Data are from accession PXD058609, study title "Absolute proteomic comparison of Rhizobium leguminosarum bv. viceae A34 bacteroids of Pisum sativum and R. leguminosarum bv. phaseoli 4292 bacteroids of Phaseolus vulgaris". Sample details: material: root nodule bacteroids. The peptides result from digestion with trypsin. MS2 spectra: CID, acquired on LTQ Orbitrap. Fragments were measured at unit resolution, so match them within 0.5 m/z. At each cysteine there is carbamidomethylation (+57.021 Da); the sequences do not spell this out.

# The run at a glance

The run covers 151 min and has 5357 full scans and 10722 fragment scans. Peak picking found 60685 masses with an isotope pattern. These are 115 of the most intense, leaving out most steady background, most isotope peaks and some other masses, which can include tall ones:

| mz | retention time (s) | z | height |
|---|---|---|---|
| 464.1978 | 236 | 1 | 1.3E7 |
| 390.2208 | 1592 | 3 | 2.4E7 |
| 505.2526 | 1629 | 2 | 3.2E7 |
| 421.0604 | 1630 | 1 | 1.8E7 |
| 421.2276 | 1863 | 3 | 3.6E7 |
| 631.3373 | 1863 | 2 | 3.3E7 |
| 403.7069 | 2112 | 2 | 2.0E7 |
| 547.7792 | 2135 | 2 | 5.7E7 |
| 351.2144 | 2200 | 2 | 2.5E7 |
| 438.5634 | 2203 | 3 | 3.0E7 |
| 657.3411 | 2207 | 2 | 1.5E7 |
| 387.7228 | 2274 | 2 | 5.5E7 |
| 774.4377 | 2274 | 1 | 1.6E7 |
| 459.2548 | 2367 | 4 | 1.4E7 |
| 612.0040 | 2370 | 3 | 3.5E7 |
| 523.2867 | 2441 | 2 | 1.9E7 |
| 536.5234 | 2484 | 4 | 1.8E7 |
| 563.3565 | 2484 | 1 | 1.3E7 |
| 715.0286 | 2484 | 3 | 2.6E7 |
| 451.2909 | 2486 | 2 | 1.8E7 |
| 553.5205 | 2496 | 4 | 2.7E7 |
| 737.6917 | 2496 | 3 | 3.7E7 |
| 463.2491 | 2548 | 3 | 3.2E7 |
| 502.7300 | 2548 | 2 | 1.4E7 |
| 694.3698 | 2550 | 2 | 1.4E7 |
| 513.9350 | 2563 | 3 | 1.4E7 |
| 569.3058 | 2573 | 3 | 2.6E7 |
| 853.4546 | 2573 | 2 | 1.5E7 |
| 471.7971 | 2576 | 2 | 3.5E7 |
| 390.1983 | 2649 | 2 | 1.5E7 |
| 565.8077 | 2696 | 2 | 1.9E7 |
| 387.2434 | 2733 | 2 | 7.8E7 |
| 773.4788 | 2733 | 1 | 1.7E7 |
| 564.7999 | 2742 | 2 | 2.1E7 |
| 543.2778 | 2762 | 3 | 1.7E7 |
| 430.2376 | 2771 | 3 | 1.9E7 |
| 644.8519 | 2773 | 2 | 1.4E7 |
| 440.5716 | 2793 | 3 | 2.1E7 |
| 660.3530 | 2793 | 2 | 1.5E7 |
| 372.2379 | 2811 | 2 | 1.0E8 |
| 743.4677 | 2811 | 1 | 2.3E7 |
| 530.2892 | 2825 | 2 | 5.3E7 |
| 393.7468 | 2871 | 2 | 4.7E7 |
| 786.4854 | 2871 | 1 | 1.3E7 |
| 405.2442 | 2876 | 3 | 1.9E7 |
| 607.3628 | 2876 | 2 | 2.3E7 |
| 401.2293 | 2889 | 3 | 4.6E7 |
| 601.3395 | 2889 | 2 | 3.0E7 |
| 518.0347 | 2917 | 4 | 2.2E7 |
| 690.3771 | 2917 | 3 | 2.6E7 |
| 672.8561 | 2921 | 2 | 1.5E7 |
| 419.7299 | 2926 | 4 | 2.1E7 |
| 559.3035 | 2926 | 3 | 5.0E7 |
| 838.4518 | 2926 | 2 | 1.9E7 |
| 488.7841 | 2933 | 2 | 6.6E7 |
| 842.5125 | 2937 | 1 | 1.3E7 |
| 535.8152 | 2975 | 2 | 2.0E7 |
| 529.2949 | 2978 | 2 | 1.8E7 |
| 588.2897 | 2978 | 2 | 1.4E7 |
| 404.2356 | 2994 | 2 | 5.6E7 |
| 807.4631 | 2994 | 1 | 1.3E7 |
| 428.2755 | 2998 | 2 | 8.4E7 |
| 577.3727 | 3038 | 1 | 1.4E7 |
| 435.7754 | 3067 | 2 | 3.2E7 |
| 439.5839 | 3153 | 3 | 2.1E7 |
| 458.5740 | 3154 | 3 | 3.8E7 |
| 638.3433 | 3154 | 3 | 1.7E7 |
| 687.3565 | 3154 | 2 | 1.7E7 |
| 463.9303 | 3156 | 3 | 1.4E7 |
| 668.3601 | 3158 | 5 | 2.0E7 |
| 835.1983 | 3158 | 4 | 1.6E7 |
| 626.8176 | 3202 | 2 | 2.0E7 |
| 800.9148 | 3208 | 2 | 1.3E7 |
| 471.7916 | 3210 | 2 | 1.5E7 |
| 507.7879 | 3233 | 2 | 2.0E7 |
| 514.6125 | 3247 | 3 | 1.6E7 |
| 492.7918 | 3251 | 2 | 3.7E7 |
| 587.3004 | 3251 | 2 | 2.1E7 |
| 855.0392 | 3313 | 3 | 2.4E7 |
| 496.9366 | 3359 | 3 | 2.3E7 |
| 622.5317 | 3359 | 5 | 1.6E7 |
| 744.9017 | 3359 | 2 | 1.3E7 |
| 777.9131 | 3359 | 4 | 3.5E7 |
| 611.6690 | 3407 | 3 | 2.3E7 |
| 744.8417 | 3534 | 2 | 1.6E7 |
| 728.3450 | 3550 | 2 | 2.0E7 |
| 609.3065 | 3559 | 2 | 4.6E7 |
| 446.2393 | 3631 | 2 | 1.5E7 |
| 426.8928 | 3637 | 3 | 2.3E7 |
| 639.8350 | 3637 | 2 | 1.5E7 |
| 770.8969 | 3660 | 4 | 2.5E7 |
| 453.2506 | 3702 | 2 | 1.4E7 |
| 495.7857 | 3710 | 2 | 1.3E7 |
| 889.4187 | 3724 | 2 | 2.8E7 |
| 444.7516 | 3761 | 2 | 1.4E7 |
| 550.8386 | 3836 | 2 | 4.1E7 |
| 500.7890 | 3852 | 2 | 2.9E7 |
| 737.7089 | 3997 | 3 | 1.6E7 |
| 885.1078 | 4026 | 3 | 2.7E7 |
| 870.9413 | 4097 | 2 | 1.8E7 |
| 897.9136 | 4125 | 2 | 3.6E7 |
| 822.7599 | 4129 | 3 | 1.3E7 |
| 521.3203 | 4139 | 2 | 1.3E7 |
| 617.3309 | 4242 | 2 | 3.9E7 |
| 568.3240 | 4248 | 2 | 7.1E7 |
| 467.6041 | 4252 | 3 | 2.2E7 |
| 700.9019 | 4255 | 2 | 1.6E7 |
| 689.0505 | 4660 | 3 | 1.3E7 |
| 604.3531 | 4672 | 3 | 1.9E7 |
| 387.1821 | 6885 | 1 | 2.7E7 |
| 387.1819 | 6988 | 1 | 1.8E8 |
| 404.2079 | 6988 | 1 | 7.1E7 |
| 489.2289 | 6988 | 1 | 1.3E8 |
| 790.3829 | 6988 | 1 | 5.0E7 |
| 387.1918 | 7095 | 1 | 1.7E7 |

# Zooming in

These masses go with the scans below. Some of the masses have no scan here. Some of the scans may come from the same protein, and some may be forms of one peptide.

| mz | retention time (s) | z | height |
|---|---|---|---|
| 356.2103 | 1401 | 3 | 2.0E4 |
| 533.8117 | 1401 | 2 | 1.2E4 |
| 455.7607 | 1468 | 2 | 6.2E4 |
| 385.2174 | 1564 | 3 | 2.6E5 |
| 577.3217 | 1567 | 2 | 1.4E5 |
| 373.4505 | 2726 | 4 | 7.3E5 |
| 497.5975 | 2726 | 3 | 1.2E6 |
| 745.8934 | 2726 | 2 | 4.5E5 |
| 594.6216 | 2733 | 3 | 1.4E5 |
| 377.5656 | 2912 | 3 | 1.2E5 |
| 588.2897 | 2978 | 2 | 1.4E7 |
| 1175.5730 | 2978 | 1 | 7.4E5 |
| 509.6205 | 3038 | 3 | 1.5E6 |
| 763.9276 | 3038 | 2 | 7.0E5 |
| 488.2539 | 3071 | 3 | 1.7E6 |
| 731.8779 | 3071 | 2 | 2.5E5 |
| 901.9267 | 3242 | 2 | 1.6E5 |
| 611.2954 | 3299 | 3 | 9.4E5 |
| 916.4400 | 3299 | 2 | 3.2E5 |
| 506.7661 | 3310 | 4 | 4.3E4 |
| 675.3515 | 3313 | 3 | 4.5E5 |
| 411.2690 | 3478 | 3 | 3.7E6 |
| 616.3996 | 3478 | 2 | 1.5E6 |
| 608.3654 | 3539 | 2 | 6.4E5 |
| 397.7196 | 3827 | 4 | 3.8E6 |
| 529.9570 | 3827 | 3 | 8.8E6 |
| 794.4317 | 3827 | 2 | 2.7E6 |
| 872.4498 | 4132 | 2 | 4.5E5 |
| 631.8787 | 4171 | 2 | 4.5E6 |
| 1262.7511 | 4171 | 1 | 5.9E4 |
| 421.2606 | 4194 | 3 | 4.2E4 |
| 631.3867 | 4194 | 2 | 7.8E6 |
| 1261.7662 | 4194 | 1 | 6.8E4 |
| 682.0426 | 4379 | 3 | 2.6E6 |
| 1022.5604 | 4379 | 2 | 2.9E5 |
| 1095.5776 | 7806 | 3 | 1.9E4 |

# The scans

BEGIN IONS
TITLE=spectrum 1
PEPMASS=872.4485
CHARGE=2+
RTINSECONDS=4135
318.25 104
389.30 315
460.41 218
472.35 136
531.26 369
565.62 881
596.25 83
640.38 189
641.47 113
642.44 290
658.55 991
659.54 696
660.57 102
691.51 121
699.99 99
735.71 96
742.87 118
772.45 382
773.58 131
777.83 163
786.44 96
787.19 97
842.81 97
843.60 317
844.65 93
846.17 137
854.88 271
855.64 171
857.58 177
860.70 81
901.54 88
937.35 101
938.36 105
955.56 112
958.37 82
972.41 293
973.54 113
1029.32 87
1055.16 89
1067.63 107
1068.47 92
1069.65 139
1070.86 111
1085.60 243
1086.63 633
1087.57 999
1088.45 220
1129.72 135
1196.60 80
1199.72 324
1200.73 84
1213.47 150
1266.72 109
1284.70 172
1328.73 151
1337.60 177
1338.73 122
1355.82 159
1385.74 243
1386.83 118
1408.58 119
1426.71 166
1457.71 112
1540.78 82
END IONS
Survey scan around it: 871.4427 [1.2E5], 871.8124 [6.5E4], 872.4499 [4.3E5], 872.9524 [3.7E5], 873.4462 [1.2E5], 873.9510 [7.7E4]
Peptide: ATSVGEINEAIQAAANGK (very high, 99%)
Peaks accounted for: 318.25 -> y3, 389.30 -> y4, 460.41 -> y5, 531.26 -> y6, 640.38 -> b7-H2O, 642.44 -> y7-NH3, 658.55 -> b7, 742.87 -> y15++, 772.45 -> y8 or b8, 786.44 -> y16++, 843.60 -> y9, 844.65 -> y9 iso1, 901.54 -> b9, 955.56 -> b10-NH3 or y10-NH3, 972.41 -> b10 or y10, 1067.63 -> b11-H2O, 1068.47 -> b11-H2O iso1, 1069.65 -> y11-NH3, 1085.60 -> b11, 1086.63 -> y11, 1196.60 -> b12-NH3, 1199.72 -> y12, 1200.73 -> y12 iso1, 1213.47 -> b12, 1266.72 -> b13-H2O, 1284.70 -> b13, 1328.73 -> y13, 1337.60 -> b14-H2O, 1355.82 -> b14, 1385.74 -> y14, 1386.83 -> y14 iso1, 1426.71 -> b15, 1540.78 -> b16

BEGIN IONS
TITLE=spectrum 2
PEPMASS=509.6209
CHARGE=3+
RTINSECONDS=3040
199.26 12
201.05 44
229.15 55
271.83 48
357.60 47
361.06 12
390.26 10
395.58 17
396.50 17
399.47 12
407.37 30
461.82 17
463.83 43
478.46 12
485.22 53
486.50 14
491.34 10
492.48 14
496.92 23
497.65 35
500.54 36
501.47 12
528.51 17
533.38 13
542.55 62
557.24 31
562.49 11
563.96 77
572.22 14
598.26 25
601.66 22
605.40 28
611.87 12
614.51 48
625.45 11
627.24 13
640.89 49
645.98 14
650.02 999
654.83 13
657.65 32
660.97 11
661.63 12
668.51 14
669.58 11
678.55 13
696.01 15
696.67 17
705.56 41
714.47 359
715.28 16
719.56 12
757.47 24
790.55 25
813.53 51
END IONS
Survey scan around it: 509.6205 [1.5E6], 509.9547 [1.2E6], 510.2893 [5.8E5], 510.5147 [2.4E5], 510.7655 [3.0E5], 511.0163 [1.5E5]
Peptide: VEGDSIIVGN[Deamidated]GKPIK (high, 95%)
Peaks accounted for: 229.15 -> b2, 463.83 -> y9++, 542.55 -> y5, 563.96 -> y11++, 650.02 -> y13++, 657.65 -> y6

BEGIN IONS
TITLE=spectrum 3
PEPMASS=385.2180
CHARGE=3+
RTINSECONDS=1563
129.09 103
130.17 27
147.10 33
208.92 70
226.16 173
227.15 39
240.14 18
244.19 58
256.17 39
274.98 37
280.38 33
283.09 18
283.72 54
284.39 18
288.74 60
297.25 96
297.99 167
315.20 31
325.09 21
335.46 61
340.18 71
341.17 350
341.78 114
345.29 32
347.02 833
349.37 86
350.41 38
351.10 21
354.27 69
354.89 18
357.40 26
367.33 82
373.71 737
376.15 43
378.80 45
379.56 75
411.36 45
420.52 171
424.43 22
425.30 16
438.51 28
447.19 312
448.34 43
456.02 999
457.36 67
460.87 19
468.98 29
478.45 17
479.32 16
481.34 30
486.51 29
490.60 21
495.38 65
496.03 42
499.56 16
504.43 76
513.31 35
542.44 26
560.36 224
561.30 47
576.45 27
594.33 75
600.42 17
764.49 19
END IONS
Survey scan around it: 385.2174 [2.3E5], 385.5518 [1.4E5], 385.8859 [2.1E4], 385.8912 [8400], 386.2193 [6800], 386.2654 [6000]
Peptide: DKAAAHLTAGAK (very high, 99%)
Peaks accounted for: 129.09 -> y1-H2O, 147.10 -> y1, 226.16 -> b2-H2O, 244.19 -> b2, 297.25 -> b3-H2O, 297.99 -> b6++, 315.20 -> b3, 347.02 -> y11+++, 349.37 -> y7++, 354.27 -> b7++, 420.52 -> y9++, 447.19 -> y5, 448.34 -> y5 iso1, 456.02 -> y10++, 457.36 -> b5, 504.43 -> b11++, 560.36 -> y6, 561.30 -> y6 iso1, 594.33 -> b6

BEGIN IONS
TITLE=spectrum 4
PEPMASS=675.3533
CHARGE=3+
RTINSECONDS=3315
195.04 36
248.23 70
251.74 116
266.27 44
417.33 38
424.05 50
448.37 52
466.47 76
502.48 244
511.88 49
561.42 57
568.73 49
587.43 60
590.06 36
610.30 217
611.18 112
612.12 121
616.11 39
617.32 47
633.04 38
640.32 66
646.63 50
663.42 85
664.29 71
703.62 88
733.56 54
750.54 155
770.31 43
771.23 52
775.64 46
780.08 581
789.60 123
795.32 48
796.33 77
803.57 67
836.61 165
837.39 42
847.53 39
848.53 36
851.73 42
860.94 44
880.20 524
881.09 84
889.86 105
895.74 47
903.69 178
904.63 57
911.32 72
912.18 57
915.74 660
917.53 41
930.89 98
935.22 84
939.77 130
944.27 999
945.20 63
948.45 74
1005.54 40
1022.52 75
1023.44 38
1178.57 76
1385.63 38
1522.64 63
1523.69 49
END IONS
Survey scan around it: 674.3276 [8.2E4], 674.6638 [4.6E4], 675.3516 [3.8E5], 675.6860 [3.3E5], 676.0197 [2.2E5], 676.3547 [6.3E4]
Peptide: HGASLPIGLGVSCSADRQAK (very high, 99%)
Peaks accounted for: 195.04 -> b2, 248.23 -> b3-H2O, 251.74 -> y4++, 266.27 -> b3, 424.05 -> b9++, 448.37 -> b5-H2O, 466.47 -> b5, 502.48 -> y4, 511.88 -> y9++, 561.42 -> y10++, 590.06 -> y11++, 617.32 -> y5, 646.63 -> y12++, 733.56 -> b8, 775.64 -> y7, 780.08 -> y15++, 836.61 -> y16++, 880.20 -> y17++, 903.69 -> b10, 904.63 -> b10 iso1, 915.74 -> y18++, 917.53 -> y8-H2O, 935.22 -> y19-H2O++ or y8, 939.77 -> b19++, 944.27 -> y19++, 1005.54 -> y9-NH3, 1022.52 -> y9, 1023.44 -> y9 iso1, 1178.57 -> y11, 1522.64 -> b16, 1523.69 -> b16 iso1

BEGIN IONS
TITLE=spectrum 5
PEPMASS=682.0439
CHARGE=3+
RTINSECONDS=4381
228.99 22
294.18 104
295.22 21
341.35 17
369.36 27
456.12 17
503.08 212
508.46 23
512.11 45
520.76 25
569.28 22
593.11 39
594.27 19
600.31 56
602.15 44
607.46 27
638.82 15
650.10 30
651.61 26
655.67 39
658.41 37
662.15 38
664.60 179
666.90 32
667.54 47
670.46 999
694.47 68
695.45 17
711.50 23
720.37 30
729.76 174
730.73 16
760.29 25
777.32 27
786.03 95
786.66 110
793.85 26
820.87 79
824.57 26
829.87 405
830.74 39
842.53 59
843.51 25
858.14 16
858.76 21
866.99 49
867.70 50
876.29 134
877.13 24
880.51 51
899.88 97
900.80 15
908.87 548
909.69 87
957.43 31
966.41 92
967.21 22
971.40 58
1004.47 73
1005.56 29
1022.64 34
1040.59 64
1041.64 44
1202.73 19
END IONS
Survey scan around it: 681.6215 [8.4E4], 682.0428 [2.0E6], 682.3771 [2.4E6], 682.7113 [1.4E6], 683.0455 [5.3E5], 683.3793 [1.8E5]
Peptide: LDGTSIRVPTPNVSVVDFK (very high, 99%)
Peaks accounted for: 294.18 -> y2, 503.08 -> y9++, 520.76 -> b10++, 607.46 -> y5, 651.61 -> y12++, 666.90 -> b13-H2O++, 694.47 -> y6, 695.45 -> y6 iso1, 729.76 -> y13++, 786.03 -> y14++, 824.57 -> b8-H2O, 829.87 -> y15++, 842.53 -> b8, 843.51 -> b8 iso1, 866.99 -> b17-H2O++, 876.29 -> b17++, 899.88 -> y17-H2O++ or y17-NH3++, 908.87 -> y17++, 966.41 -> y18++, 1004.47 -> y9, 1005.56 -> y9 iso1, 1040.59 -> b10, 1041.64 -> b10 iso1, 1202.73 -> y11

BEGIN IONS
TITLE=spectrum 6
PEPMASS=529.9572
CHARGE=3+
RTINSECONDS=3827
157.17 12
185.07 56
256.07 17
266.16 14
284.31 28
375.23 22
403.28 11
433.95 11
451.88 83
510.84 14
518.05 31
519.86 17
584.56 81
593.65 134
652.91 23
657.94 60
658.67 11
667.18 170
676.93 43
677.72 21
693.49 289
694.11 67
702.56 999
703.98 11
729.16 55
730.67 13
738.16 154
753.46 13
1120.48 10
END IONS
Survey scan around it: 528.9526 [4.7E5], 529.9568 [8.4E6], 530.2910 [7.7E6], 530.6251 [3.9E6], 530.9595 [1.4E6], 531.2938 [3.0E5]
Peptide: LAAFFTALPEKDHK (very high, 99%)
Peaks accounted for: 185.07 -> b2, 284.31 -> y2, 375.23 -> a4, 403.28 -> b4, 584.56 -> y10-H2O++, 593.65 -> y10++, 652.91 -> b12++, 657.94 -> y11-H2O++, 667.18 -> y11++, 693.49 -> y12-H2O++, 702.56 -> y12++, 729.16 -> y13-H2O++, 738.16 -> y13++

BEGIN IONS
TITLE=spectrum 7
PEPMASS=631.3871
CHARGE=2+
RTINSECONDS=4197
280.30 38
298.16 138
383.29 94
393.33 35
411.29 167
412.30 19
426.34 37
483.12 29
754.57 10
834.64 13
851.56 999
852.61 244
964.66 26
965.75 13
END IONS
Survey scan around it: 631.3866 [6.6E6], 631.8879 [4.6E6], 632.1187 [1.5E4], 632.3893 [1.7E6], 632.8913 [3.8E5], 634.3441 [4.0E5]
Peptide: SPLIPNGPLVVR (high, 90%)
Peaks accounted for: 280.30 -> b3-H2O, 298.16 -> b3, 383.29 -> a4, 393.33 -> b4-H2O, 411.29 -> b4, 412.30 -> b4 iso1, 426.34 -> y8++, 483.12 -> y9++, 851.56 -> y8, 852.61 -> y8 iso1, 964.66 -> y9, 965.75 -> y9 iso1

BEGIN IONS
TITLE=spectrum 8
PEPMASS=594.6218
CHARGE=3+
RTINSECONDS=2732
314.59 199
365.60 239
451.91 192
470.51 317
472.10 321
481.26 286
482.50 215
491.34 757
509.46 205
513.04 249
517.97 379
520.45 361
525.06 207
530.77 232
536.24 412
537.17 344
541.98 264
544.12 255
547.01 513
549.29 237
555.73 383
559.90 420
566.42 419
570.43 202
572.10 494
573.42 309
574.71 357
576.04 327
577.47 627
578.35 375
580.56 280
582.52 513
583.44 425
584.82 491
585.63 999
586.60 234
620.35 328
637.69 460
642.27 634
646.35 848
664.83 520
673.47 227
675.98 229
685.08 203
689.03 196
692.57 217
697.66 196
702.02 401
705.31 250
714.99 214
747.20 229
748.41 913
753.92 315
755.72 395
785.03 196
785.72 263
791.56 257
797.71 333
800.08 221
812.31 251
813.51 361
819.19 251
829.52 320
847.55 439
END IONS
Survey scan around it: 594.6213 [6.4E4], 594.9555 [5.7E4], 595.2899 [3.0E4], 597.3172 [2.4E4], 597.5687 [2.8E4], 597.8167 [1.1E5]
Peptide: unassigned

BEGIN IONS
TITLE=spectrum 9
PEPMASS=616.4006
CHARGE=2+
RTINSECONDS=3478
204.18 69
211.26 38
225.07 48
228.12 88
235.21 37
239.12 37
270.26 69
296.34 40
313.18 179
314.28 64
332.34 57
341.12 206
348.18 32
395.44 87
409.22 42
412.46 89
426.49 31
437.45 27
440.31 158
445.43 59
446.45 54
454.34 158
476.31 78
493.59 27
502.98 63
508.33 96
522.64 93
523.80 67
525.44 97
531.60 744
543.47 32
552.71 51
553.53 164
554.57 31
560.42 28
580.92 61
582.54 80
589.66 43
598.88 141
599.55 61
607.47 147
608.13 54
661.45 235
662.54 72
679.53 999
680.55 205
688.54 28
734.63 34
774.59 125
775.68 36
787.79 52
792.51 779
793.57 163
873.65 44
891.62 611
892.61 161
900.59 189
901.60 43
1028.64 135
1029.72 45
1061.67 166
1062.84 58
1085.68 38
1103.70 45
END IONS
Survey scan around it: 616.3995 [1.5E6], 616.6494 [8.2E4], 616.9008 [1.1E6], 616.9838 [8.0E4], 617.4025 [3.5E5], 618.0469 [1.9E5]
Peptide: AVGLVLPHLKGK (very high, 99%)
Peaks accounted for: 204.18 -> y2, 228.12 -> b3, 313.18 -> a4, 332.34 -> y3, 341.12 -> b4, 440.31 -> b5, 445.43 -> y4, 502.98 -> y9++, 531.60 -> y10++, 553.53 -> b6, 554.57 -> b6 iso1, 580.92 -> y11++, 582.54 -> y5, 607.47 -> p-H2O++, 661.45 -> y6-H2O, 662.54 -> y6-H2O iso1, 679.53 -> y6, 680.55 -> y6 iso1, 792.51 -> y7, 793.57 -> y7 iso1, 891.62 -> y8, 892.61 -> y8 iso1, 900.59 -> b9, 901.60 -> b9 iso1, 1028.64 -> b10, 1029.72 -> b10 iso1, 1061.67 -> y10, 1062.84 -> y10 iso1, 1085.68 -> b11

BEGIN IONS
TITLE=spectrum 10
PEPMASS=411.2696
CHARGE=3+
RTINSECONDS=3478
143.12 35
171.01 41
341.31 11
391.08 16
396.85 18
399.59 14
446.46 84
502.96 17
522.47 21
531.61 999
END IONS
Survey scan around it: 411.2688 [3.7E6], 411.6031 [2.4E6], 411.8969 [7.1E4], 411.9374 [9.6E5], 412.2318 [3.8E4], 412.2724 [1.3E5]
Peptide: AVGLVLPHLKGK (high, 90%)
Peaks accounted for: 143.12 -> a2, 171.01 -> b2, 446.46 -> y8++, 522.47 -> y10-H2O++, 531.61 -> y10++

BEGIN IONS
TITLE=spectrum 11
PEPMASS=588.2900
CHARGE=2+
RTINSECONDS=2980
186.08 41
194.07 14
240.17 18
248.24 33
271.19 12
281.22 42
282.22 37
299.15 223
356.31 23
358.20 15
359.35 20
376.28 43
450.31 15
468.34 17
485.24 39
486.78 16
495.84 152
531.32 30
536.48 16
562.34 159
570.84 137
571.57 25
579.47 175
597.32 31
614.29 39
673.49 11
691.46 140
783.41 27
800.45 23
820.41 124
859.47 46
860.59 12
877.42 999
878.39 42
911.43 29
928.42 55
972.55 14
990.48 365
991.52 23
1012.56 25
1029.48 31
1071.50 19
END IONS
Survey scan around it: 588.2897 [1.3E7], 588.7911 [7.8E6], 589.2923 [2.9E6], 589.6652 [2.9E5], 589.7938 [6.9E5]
Peptide: NALGEEWQTK (very high, 99%)
Peaks accounted for: 186.08 -> b2, 248.24 -> y2, 271.19 -> a3, 281.22 -> b3-H2O, 299.15 -> b3, 356.31 -> b4, 359.35 -> y3-NH3, 376.28 -> y3, 485.24 -> b5, 495.84 -> y8++, 531.32 -> y9++, 562.34 -> y4, 579.47 -> p-H2O++, 597.32 -> b6-NH3, 614.29 -> b6, 691.46 -> y5, 783.41 -> b7-NH3, 800.45 -> b7, 820.41 -> y6, 859.47 -> y7-H2O, 860.59 -> y7-H2O iso1, 877.42 -> y7, 878.39 -> y7 iso1, 911.43 -> b8-NH3, 928.42 -> b8, 990.48 -> y8, 991.52 -> y8 iso1, 1012.56 -> b9-NH3, 1029.48 -> b9

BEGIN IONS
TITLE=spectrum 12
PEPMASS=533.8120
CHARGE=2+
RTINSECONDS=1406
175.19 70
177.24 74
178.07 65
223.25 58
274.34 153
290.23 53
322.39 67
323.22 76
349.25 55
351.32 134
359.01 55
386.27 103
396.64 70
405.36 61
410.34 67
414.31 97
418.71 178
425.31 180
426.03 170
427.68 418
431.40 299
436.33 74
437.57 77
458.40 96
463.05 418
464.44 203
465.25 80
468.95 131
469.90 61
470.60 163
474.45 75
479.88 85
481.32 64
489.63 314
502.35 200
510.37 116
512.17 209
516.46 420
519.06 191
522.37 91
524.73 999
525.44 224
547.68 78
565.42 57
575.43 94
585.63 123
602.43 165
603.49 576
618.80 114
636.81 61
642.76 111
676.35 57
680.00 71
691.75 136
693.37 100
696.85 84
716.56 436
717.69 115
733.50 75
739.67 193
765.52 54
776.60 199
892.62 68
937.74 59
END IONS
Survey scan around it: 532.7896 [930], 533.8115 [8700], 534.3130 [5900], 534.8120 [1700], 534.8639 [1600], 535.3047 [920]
Peptide: AAAHLTAGAKR (very high, 99%)
Peaks accounted for: 175.19 -> y1, 323.22 -> a4, 351.32 -> b4, 359.01 -> y7++, 414.31 -> y4-NH3, 427.68 -> y8++, 431.40 -> y4, 436.33 -> a5, 463.05 -> y9++, 464.44 -> b5, 465.25 -> b5 iso1, 489.63 -> y10-H2O++, 502.35 -> y5, 524.73 -> p-H2O++, 565.42 -> b6, 603.49 -> y6, 693.37 -> b8, 716.56 -> y7, 717.69 -> y7 iso1, 892.62 -> b10

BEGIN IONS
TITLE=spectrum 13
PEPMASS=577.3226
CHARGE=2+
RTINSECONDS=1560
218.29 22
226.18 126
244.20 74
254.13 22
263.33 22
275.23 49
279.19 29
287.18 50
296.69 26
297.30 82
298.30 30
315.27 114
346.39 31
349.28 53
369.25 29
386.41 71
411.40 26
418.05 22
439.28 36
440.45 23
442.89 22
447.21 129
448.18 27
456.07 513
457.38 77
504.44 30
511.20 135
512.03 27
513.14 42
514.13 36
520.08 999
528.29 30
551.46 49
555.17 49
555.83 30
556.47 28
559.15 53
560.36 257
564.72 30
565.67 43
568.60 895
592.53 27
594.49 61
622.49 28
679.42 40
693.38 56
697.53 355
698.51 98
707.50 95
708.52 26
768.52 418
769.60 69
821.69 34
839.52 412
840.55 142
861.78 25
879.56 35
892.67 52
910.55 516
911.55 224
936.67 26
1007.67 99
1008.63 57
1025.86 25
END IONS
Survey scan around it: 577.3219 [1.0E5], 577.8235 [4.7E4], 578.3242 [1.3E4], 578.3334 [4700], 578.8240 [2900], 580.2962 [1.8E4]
Same neutral mass as scan 3, at another charge and at about the same time. Recurring here: that scan's b2, b3, b5, b6, y5, y6, y7++ and y10++.
Peptide: DKAAAHLTAGAK (very high, 99%)
Peaks accounted for: 218.29 -> y2, 226.18 -> b2-H2O, 244.20 -> b2, 275.23 -> y3, 287.18 -> a3, 297.30 -> b3-H2O, 315.27 -> b3, 346.39 -> y4, 349.28 -> y7++, 369.25 -> b4-NH3, 386.41 -> b4, 439.28 -> b5-H2O, 447.21 -> y5, 448.18 -> y5 iso1, 456.07 -> y10++, 457.38 -> b5, 520.08 -> y11++, 560.36 -> y6, 568.60 -> p-H2O++, 594.49 -> b6, 697.53 -> y7, 698.51 -> y7 iso1, 707.50 -> b7, 708.52 -> b7 iso1, 768.52 -> y8, 769.60 -> y8 iso1, 839.52 -> y9, 840.55 -> y9 iso1, 879.56 -> b9, 892.67 -> y10-H2O, 910.55 -> y10, 911.55 -> y10 iso1, 936.67 -> b10, 1007.67 -> b11, 1008.63 -> b11 iso1

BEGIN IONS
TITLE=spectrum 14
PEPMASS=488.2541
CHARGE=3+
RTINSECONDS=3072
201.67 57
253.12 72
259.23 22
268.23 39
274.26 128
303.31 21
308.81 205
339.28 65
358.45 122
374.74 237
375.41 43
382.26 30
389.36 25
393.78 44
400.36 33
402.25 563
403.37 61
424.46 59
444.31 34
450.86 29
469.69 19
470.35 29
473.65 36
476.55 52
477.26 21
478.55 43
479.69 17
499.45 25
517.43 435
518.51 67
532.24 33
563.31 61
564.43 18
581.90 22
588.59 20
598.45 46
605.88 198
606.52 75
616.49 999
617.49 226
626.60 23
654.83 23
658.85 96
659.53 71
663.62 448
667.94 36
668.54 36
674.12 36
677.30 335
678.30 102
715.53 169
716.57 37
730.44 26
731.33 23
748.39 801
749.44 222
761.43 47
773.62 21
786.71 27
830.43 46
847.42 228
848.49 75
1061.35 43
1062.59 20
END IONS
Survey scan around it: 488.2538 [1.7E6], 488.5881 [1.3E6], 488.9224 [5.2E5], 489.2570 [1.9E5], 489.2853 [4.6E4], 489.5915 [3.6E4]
Peptide: HDFYNAVVDVRK (very high, 99%)
Peaks accounted for: 201.67 -> y3++, 253.12 -> b2, 259.23 -> y4++, 303.31 -> y2, 308.81 -> y5++, 339.28 -> b5++, 358.45 -> y6++, 374.74 -> b6++, 382.26 -> b3-H2O, 393.78 -> y7++, 400.36 -> b3, 402.25 -> y3, 403.37 -> y3 iso1, 424.46 -> b7++, 450.86 -> y8++, 499.45 -> y4-H2O, 517.43 -> y4, 518.51 -> y4 iso1, 563.31 -> b4, 564.43 -> b4 iso1, 598.45 -> y5-H2O, 605.88 -> y10++, 616.49 -> y5, 617.49 -> y5 iso1, 658.85 -> b11++, 663.62 -> y11++, 677.30 -> b5, 678.30 -> b5 iso1, 715.53 -> y6, 716.57 -> y6 iso1, 748.39 -> b6, 749.44 -> b6 iso1, 786.71 -> y7, 830.43 -> b7-NH3, 847.42 -> b7, 848.49 -> b7 iso1

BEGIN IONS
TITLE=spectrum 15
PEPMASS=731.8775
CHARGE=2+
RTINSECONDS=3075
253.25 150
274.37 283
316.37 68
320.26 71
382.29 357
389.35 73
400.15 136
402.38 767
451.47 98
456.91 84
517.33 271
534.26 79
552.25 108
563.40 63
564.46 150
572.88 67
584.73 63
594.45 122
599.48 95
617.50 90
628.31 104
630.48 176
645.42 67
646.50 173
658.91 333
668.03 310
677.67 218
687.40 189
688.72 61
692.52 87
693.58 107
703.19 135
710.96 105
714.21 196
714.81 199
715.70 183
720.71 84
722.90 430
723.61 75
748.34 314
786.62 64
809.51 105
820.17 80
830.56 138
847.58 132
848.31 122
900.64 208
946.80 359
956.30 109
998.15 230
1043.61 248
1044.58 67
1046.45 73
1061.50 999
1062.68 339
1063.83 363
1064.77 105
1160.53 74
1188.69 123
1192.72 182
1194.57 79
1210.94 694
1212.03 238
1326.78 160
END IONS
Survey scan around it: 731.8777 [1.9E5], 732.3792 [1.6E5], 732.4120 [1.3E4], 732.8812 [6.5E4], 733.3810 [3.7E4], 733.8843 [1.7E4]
Same neutral mass as scan 14, in a different charge state and at about the same time. Shared peaks include that scan's b4, b5, b6, b7, b11++, y3, y4 and y7.
Peptide: HDFYNAVVDVRK (very high, 99%)
Peaks accounted for: 253.25 -> b2, 382.29 -> b3-H2O, 400.15 -> b3, 402.38 -> y3, 517.33 -> y4, 563.40 -> b4, 599.48 -> y5-NH3, 658.91 -> b11++, 677.67 -> b5, 722.90 -> p-H2O++, 748.34 -> b6, 786.62 -> y7, 830.56 -> b7-NH3, 847.58 -> b7, 900.64 -> y8, 946.80 -> b8, 1043.61 -> b9-H2O, 1061.50 -> b9, 1062.68 -> b9 iso1, 1063.83 -> y9, 1064.77 -> y9 iso1, 1160.53 -> b10, 1192.72 -> y10-H2O, 1210.94 -> y10, 1212.03 -> y10 iso1

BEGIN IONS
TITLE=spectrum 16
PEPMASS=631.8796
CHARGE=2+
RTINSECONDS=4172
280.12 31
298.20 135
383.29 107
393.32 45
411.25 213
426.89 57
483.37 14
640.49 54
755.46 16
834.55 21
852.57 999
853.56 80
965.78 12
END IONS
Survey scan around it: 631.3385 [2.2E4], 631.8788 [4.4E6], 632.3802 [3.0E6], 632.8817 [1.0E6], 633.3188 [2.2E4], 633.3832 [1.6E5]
Peptide: SPLIPN[Deamidated]GPLVVR (high, 90%)
Peaks accounted for: 280.12 -> b3-H2O, 298.20 -> b3, 383.29 -> a4, 393.32 -> b4-H2O, 411.25 -> b4, 426.89 -> y8++, 640.49 -> y6, 755.46 -> y7, 834.55 -> y8-H2O, 852.57 -> y8, 853.56 -> y8 iso1

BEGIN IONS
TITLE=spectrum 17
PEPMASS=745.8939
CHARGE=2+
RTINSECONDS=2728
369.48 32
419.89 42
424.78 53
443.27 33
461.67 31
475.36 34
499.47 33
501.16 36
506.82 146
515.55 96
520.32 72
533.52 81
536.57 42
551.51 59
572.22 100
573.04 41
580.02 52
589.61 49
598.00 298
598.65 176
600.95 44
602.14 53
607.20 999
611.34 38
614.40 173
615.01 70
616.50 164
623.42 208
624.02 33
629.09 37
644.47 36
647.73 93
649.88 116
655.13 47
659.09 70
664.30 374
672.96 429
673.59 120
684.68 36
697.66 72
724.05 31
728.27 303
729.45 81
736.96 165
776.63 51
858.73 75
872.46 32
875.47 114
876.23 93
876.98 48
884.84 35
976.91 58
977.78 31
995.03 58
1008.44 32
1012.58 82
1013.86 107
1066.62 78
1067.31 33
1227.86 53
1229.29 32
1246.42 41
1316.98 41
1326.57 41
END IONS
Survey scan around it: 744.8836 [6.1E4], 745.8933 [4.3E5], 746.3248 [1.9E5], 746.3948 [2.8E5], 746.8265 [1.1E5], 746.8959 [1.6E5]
Peptide: YDSIHGRFPATVK (very high, 99%)
Peaks accounted for: 506.82 -> y9++, 515.55 -> y5, 598.00 -> y11-H2O++, 607.20 -> y11++, 616.50 -> b5, 623.42 -> b11++, 644.47 -> y6-H2O, 664.30 -> y12++, 672.96 -> b12++, 673.59 -> b6, 736.96 -> p-H2O++, 875.47 -> y8, 1012.58 -> y9

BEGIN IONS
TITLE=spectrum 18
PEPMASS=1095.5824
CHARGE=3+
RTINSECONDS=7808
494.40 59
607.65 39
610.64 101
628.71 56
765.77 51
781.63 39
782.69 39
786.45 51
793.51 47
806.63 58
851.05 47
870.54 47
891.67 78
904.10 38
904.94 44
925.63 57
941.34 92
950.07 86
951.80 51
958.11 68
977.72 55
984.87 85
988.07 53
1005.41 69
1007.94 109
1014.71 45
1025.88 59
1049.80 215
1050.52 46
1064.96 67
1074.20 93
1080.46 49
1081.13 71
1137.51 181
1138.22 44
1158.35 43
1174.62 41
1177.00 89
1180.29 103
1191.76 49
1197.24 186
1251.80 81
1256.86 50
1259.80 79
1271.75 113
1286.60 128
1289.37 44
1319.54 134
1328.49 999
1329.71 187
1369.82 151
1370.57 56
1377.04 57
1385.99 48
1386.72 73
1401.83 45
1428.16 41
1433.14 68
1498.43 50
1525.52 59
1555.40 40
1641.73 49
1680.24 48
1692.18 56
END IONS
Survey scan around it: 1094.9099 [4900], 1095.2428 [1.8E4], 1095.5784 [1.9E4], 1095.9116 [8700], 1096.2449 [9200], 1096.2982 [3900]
Peptide: VTAIKDPATLPHRELGVDIAMECTGIFTAR at M+2 (high, 90%)
Peaks accounted for: 494.40 -> y4, 925.63 -> y8, 1049.80 -> b20++, 1137.51 -> y20++, 1259.80 -> b23++, 1319.54 -> y24-H2O++ or y24-NH3++, 1328.49 -> y24++, 1369.82 -> y12

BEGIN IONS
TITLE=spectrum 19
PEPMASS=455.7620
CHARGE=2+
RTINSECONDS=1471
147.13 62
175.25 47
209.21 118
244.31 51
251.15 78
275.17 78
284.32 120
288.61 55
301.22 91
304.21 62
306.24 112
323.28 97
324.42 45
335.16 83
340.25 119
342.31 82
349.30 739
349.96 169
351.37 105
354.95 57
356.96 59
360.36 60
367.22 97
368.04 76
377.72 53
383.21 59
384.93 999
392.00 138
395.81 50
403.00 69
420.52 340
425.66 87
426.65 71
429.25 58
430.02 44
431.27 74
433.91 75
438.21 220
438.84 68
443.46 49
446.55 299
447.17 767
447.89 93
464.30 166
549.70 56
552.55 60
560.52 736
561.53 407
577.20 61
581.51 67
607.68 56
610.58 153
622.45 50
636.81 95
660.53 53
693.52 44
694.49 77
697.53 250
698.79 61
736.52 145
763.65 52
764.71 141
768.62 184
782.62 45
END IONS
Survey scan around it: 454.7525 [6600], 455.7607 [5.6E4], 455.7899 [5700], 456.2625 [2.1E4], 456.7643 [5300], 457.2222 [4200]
Compared with scan 12, this peptide measures about 156.10 Da lighter. The peaks in common include scan 12's b4, b5 and b8. Moved by the same mass, divided by the ion's charge: scan 12's y7 to 560.52 (y6 here), y8++ to 349.30 (y7++ here), y9++ to 384.93 (y8++ here).
Peptide: AAAHLTAGAK (very high, 99%)
Peaks accounted for: 147.13 -> y1, 323.28 -> a4, 349.30 -> y7++, 351.37 -> b4, 384.93 -> y8++, 420.52 -> y9++, 447.17 -> p-H2O++, 464.30 -> b5, 560.52 -> y6, 693.52 -> b8, 697.53 -> y7, 764.71 -> b9, 768.62 -> y8

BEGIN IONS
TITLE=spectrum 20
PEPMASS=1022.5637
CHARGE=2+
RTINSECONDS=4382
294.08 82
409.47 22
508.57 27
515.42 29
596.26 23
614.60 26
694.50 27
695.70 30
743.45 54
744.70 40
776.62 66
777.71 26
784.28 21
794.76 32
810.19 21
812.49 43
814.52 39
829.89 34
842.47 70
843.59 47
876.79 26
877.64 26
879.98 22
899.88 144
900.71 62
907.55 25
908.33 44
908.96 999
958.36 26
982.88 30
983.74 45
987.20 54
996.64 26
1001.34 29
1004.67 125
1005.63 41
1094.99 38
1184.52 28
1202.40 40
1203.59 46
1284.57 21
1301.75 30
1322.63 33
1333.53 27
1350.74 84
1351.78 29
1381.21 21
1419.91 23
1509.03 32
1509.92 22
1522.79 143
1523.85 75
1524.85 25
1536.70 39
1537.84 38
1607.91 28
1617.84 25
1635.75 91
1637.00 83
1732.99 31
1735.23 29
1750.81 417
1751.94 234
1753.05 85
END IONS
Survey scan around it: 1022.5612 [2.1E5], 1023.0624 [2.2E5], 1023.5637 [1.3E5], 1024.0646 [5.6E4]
The same neutral mass as scan 5, in a different charge state and at about the same time. Shared peaks include scan 5's b8, y2, y6, y9 and y17++.
Peptide: LDGTSIRVPTPNVSVVDFK (very high, 99%)
Peaks accounted for: 294.08 -> y2, 694.50 -> y6, 743.45 -> b7, 814.52 -> a8, 842.47 -> b8, 843.59 -> b8 iso1, 879.98 -> y16++, 899.88 -> y17-H2O++ or y17-NH3++, 907.55 -> y8, 908.96 -> y17++, 1004.67 -> y9, 1005.63 -> y9 iso1, 1184.52 -> y11-H2O, 1284.57 -> y12-NH3, 1301.75 -> y12, 1333.53 -> b13-NH3, 1350.74 -> b13, 1351.78 -> b13 iso1, 1536.70 -> b15, 1537.84 -> b15 iso1, 1607.91 -> a16, 1617.84 -> b16-H2O, 1635.75 -> b16, 1732.99 -> b17-H2O, 1750.81 -> b17, 1751.94 -> b17 iso1

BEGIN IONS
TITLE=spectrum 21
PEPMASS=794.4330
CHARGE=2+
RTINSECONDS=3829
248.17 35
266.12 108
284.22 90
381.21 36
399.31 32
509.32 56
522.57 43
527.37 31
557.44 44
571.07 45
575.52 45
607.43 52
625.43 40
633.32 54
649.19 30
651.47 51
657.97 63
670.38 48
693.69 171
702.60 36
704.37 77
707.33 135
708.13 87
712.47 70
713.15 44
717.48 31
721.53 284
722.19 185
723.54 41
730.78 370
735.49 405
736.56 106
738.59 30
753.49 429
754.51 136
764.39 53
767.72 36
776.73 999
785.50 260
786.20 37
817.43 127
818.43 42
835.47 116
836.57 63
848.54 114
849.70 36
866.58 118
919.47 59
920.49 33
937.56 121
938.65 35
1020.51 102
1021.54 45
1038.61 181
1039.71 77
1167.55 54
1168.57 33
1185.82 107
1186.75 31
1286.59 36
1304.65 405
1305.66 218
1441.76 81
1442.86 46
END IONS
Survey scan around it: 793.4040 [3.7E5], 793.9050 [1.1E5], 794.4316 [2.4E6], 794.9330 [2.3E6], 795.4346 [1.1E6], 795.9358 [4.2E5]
Peptide: LAAFFTALPEKDHK (very high, 99%)
Peaks accounted for: 266.12 -> y2-H2O, 284.22 -> y2, 381.21 -> y3-H2O, 399.31 -> y3, 509.32 -> y4-H2O, 527.37 -> y4, 633.32 -> b6-H2O, 651.47 -> b6, 693.69 -> y12-H2O++, 702.60 -> y12++, 704.37 -> b7-H2O, 721.53 -> b13++, 722.19 -> b7, 735.49 -> y6-H2O, 736.56 -> y6-H2O iso1, 753.49 -> y6, 754.51 -> y6 iso1, 785.50 -> p-H2O++, 817.43 -> b8-H2O, 818.43 -> b8-H2O iso1, 835.47 -> b8, 836.57 -> b8 iso1, 848.54 -> y7-H2O, 849.70 -> y7-H2O iso1, 866.58 -> y7, 919.47 -> y8-H2O, 937.56 -> y8, 938.65 -> y8 iso1, 1020.51 -> y9-H2O, 1038.61 -> y9, 1039.71 -> y9 iso1, 1167.55 -> y10-H2O, 1185.82 -> y10, 1186.75 -> y10 iso1, 1286.59 -> b12-H2O, 1304.65 -> b12, 1305.66 -> b12 iso1, 1441.76 -> b13, 1442.86 -> b13 iso1

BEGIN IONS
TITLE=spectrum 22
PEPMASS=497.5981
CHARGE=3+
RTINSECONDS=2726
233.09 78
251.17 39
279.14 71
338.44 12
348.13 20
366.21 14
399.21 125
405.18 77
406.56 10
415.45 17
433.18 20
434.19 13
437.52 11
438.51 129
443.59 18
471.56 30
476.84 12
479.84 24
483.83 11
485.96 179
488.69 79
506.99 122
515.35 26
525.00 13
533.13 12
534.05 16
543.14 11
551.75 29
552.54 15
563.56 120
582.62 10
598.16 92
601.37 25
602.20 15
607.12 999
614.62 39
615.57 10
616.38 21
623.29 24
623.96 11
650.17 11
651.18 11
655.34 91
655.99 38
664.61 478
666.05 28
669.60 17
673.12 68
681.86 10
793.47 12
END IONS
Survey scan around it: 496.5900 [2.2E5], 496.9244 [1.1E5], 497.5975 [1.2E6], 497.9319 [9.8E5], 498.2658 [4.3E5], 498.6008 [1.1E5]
Same neutral mass as scan 17, at another charge and at about the same time. Recurring here: that scan's b5, b11++, y5, y9++, y11++ and y12++.
Peptide: YDSIHGRFPATVK (very high, 99%)
Peaks accounted for: 251.17 -> a2, 279.14 -> b2, 348.13 -> b3-H2O, 438.51 -> y8++, 479.84 -> b8-H2O++, 488.69 -> b8++, 506.99 -> y9++, 515.35 -> y5, 563.56 -> y10++, 598.16 -> y11-H2O++ or b5-H2O, 607.12 -> y11++, 616.38 -> b5, 623.29 -> b11++, 655.34 -> b6-H2O or y12-H2O++, 664.61 -> y12++

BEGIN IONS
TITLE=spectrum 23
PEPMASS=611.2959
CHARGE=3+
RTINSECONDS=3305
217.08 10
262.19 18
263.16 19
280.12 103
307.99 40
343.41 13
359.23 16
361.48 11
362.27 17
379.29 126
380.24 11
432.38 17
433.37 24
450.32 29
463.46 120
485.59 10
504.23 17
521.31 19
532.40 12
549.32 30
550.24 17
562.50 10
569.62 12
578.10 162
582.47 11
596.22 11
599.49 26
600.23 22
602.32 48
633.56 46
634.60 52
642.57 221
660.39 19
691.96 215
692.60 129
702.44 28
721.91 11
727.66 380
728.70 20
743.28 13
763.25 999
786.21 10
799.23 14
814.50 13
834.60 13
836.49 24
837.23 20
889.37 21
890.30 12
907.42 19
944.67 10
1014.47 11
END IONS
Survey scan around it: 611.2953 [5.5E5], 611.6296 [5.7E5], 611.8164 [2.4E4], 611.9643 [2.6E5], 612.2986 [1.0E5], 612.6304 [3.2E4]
Peptide: CFAAVEGGDYKGYAPVK (very high, 99%)
Peaks accounted for: 280.12 -> a2, 307.99 -> b2, 379.29 -> b3, 380.24 -> b3 iso1, 450.32 -> b4, 463.46 -> y8++, 549.32 -> b5, 578.10 -> y11++, 600.23 -> b11++, 633.56 -> y12-H2O++, 634.60 -> y6, 642.57 -> y12++, 691.96 -> y13++, 727.66 -> y14++, 763.25 -> y15++, 836.49 -> y16++, 889.37 -> b9-H2O, 890.30 -> b9-H2O iso1

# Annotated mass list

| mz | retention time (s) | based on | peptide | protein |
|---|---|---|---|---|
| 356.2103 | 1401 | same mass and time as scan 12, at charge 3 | AAAHLTAGAKR | epd |
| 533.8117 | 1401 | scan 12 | AAAHLTAGAKR | epd |
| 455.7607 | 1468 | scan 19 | AAAHLTAGAK | epd |
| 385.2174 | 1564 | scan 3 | DKAAAHLTAGAK | epd |
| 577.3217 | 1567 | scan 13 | DKAAAHLTAGAK | epd |
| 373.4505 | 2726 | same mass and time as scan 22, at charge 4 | YDSIHGRFPATVK | epd |
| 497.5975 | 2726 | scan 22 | YDSIHGRFPATVK | epd |
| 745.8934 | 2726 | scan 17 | YDSIHGRFPATVK | epd |
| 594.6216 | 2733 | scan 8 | not assigned | - |
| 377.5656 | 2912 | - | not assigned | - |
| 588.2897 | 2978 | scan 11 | NALGEEWQTK | Phosphonate ABC transporter, periplasmic phosphonate binding protein (A0A2Z4YGZ0) |
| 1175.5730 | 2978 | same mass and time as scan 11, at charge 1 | NALGEEWQTK | Phosphonate ABC transporter, periplasmic phosphonate binding protein (A0A2Z4YGZ0) |
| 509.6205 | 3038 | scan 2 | VEGDSIIVGN[Deamidated]GKPIK | epd |
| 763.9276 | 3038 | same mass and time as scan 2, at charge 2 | VEGDSIIVGN[Deamidated]GKPIK | epd |
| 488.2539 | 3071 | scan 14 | HDFYNAVVDVRK | Phosphonate ABC transporter, periplasmic phosphonate binding protein (A0A2Z4YGZ0) |
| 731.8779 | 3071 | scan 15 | HDFYNAVVDVRK | Phosphonate ABC transporter, periplasmic phosphonate binding protein (A0A2Z4YGZ0) |
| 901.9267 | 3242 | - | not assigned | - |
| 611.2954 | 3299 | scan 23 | CFAAVEGGDYKGYAPVK | Phosphonate ABC transporter, periplasmic phosphonate binding protein (A0A2Z4YGZ0) |
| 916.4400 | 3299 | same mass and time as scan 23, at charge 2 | CFAAVEGGDYKGYAPVK | Phosphonate ABC transporter, periplasmic phosphonate binding protein (A0A2Z4YGZ0) |
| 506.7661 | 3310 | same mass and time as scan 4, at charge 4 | HGASLPIGLGVSCSADRQAK | Fumarate hydratase class I (A0A179BBY6) |
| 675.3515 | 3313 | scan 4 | HGASLPIGLGVSCSADRQAK | Fumarate hydratase class I (A0A179BBY6) |
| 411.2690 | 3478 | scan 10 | AVGLVLPHLKGK | epd |
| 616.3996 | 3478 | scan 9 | AVGLVLPHLKGK | epd |
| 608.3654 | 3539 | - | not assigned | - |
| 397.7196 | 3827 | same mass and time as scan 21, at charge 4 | LAAFFTALPEKDHK | Phosphonate ABC transporter, periplasmic phosphonate binding protein (A0A2Z4YGZ0) |
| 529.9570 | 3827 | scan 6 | LAAFFTALPEKDHK | Phosphonate ABC transporter, periplasmic phosphonate binding protein (A0A2Z4YGZ0) |
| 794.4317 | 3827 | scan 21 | LAAFFTALPEKDHK | Phosphonate ABC transporter, periplasmic phosphonate binding protein (A0A2Z4YGZ0) |
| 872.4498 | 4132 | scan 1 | ATSVGEINEAIQAAANGK | epd |
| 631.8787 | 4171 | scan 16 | SPLIPN[Deamidated]GPLVVR | Phosphonate ABC transporter, periplasmic phosphonate binding protein (A0A2Z4YGZ0) |
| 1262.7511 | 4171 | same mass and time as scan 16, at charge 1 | SPLIPN[Deamidated]GPLVVR | Phosphonate ABC transporter, periplasmic phosphonate binding protein (A0A2Z4YGZ0) |
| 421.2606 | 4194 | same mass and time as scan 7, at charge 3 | SPLIPNGPLVVR | Phosphonate ABC transporter, periplasmic phosphonate binding protein (A0A2Z4YGZ0) |
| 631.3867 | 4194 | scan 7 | SPLIPNGPLVVR | Phosphonate ABC transporter, periplasmic phosphonate binding protein (A0A2Z4YGZ0) |
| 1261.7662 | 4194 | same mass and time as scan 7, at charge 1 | SPLIPNGPLVVR | Phosphonate ABC transporter, periplasmic phosphonate binding protein (A0A2Z4YGZ0) |
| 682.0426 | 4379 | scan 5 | LDGTSIRVPTPNVSVVDFK | epd |
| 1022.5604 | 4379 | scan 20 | LDGTSIRVPTPNVSVVDFK | epd |
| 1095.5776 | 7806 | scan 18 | VTAIKDPATLPHRELGVDIAMECTGIFTAR at M+2 | epd |

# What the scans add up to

- Scans 1, 2, 3, 5, 9, 10, 12, 13, 17, 18, 19, 20 and 22: 9 peptides of Glyceraldehyde-3-phosphate dehydrogenase (epd, A0A2K9Z7Z0). These scans cover residues 49-119, 217-247 and 253-270 of its 336 residues.
- Scans 6, 7, 11, 14, 15, 16, 21 and 23: 5 peptides of Phosphonate ABC transporter, periplasmic phosphonate binding protein (DLJ82_3153, A0A2Z4YGZ0). These scans cover residues 232-296 of its 301 residues.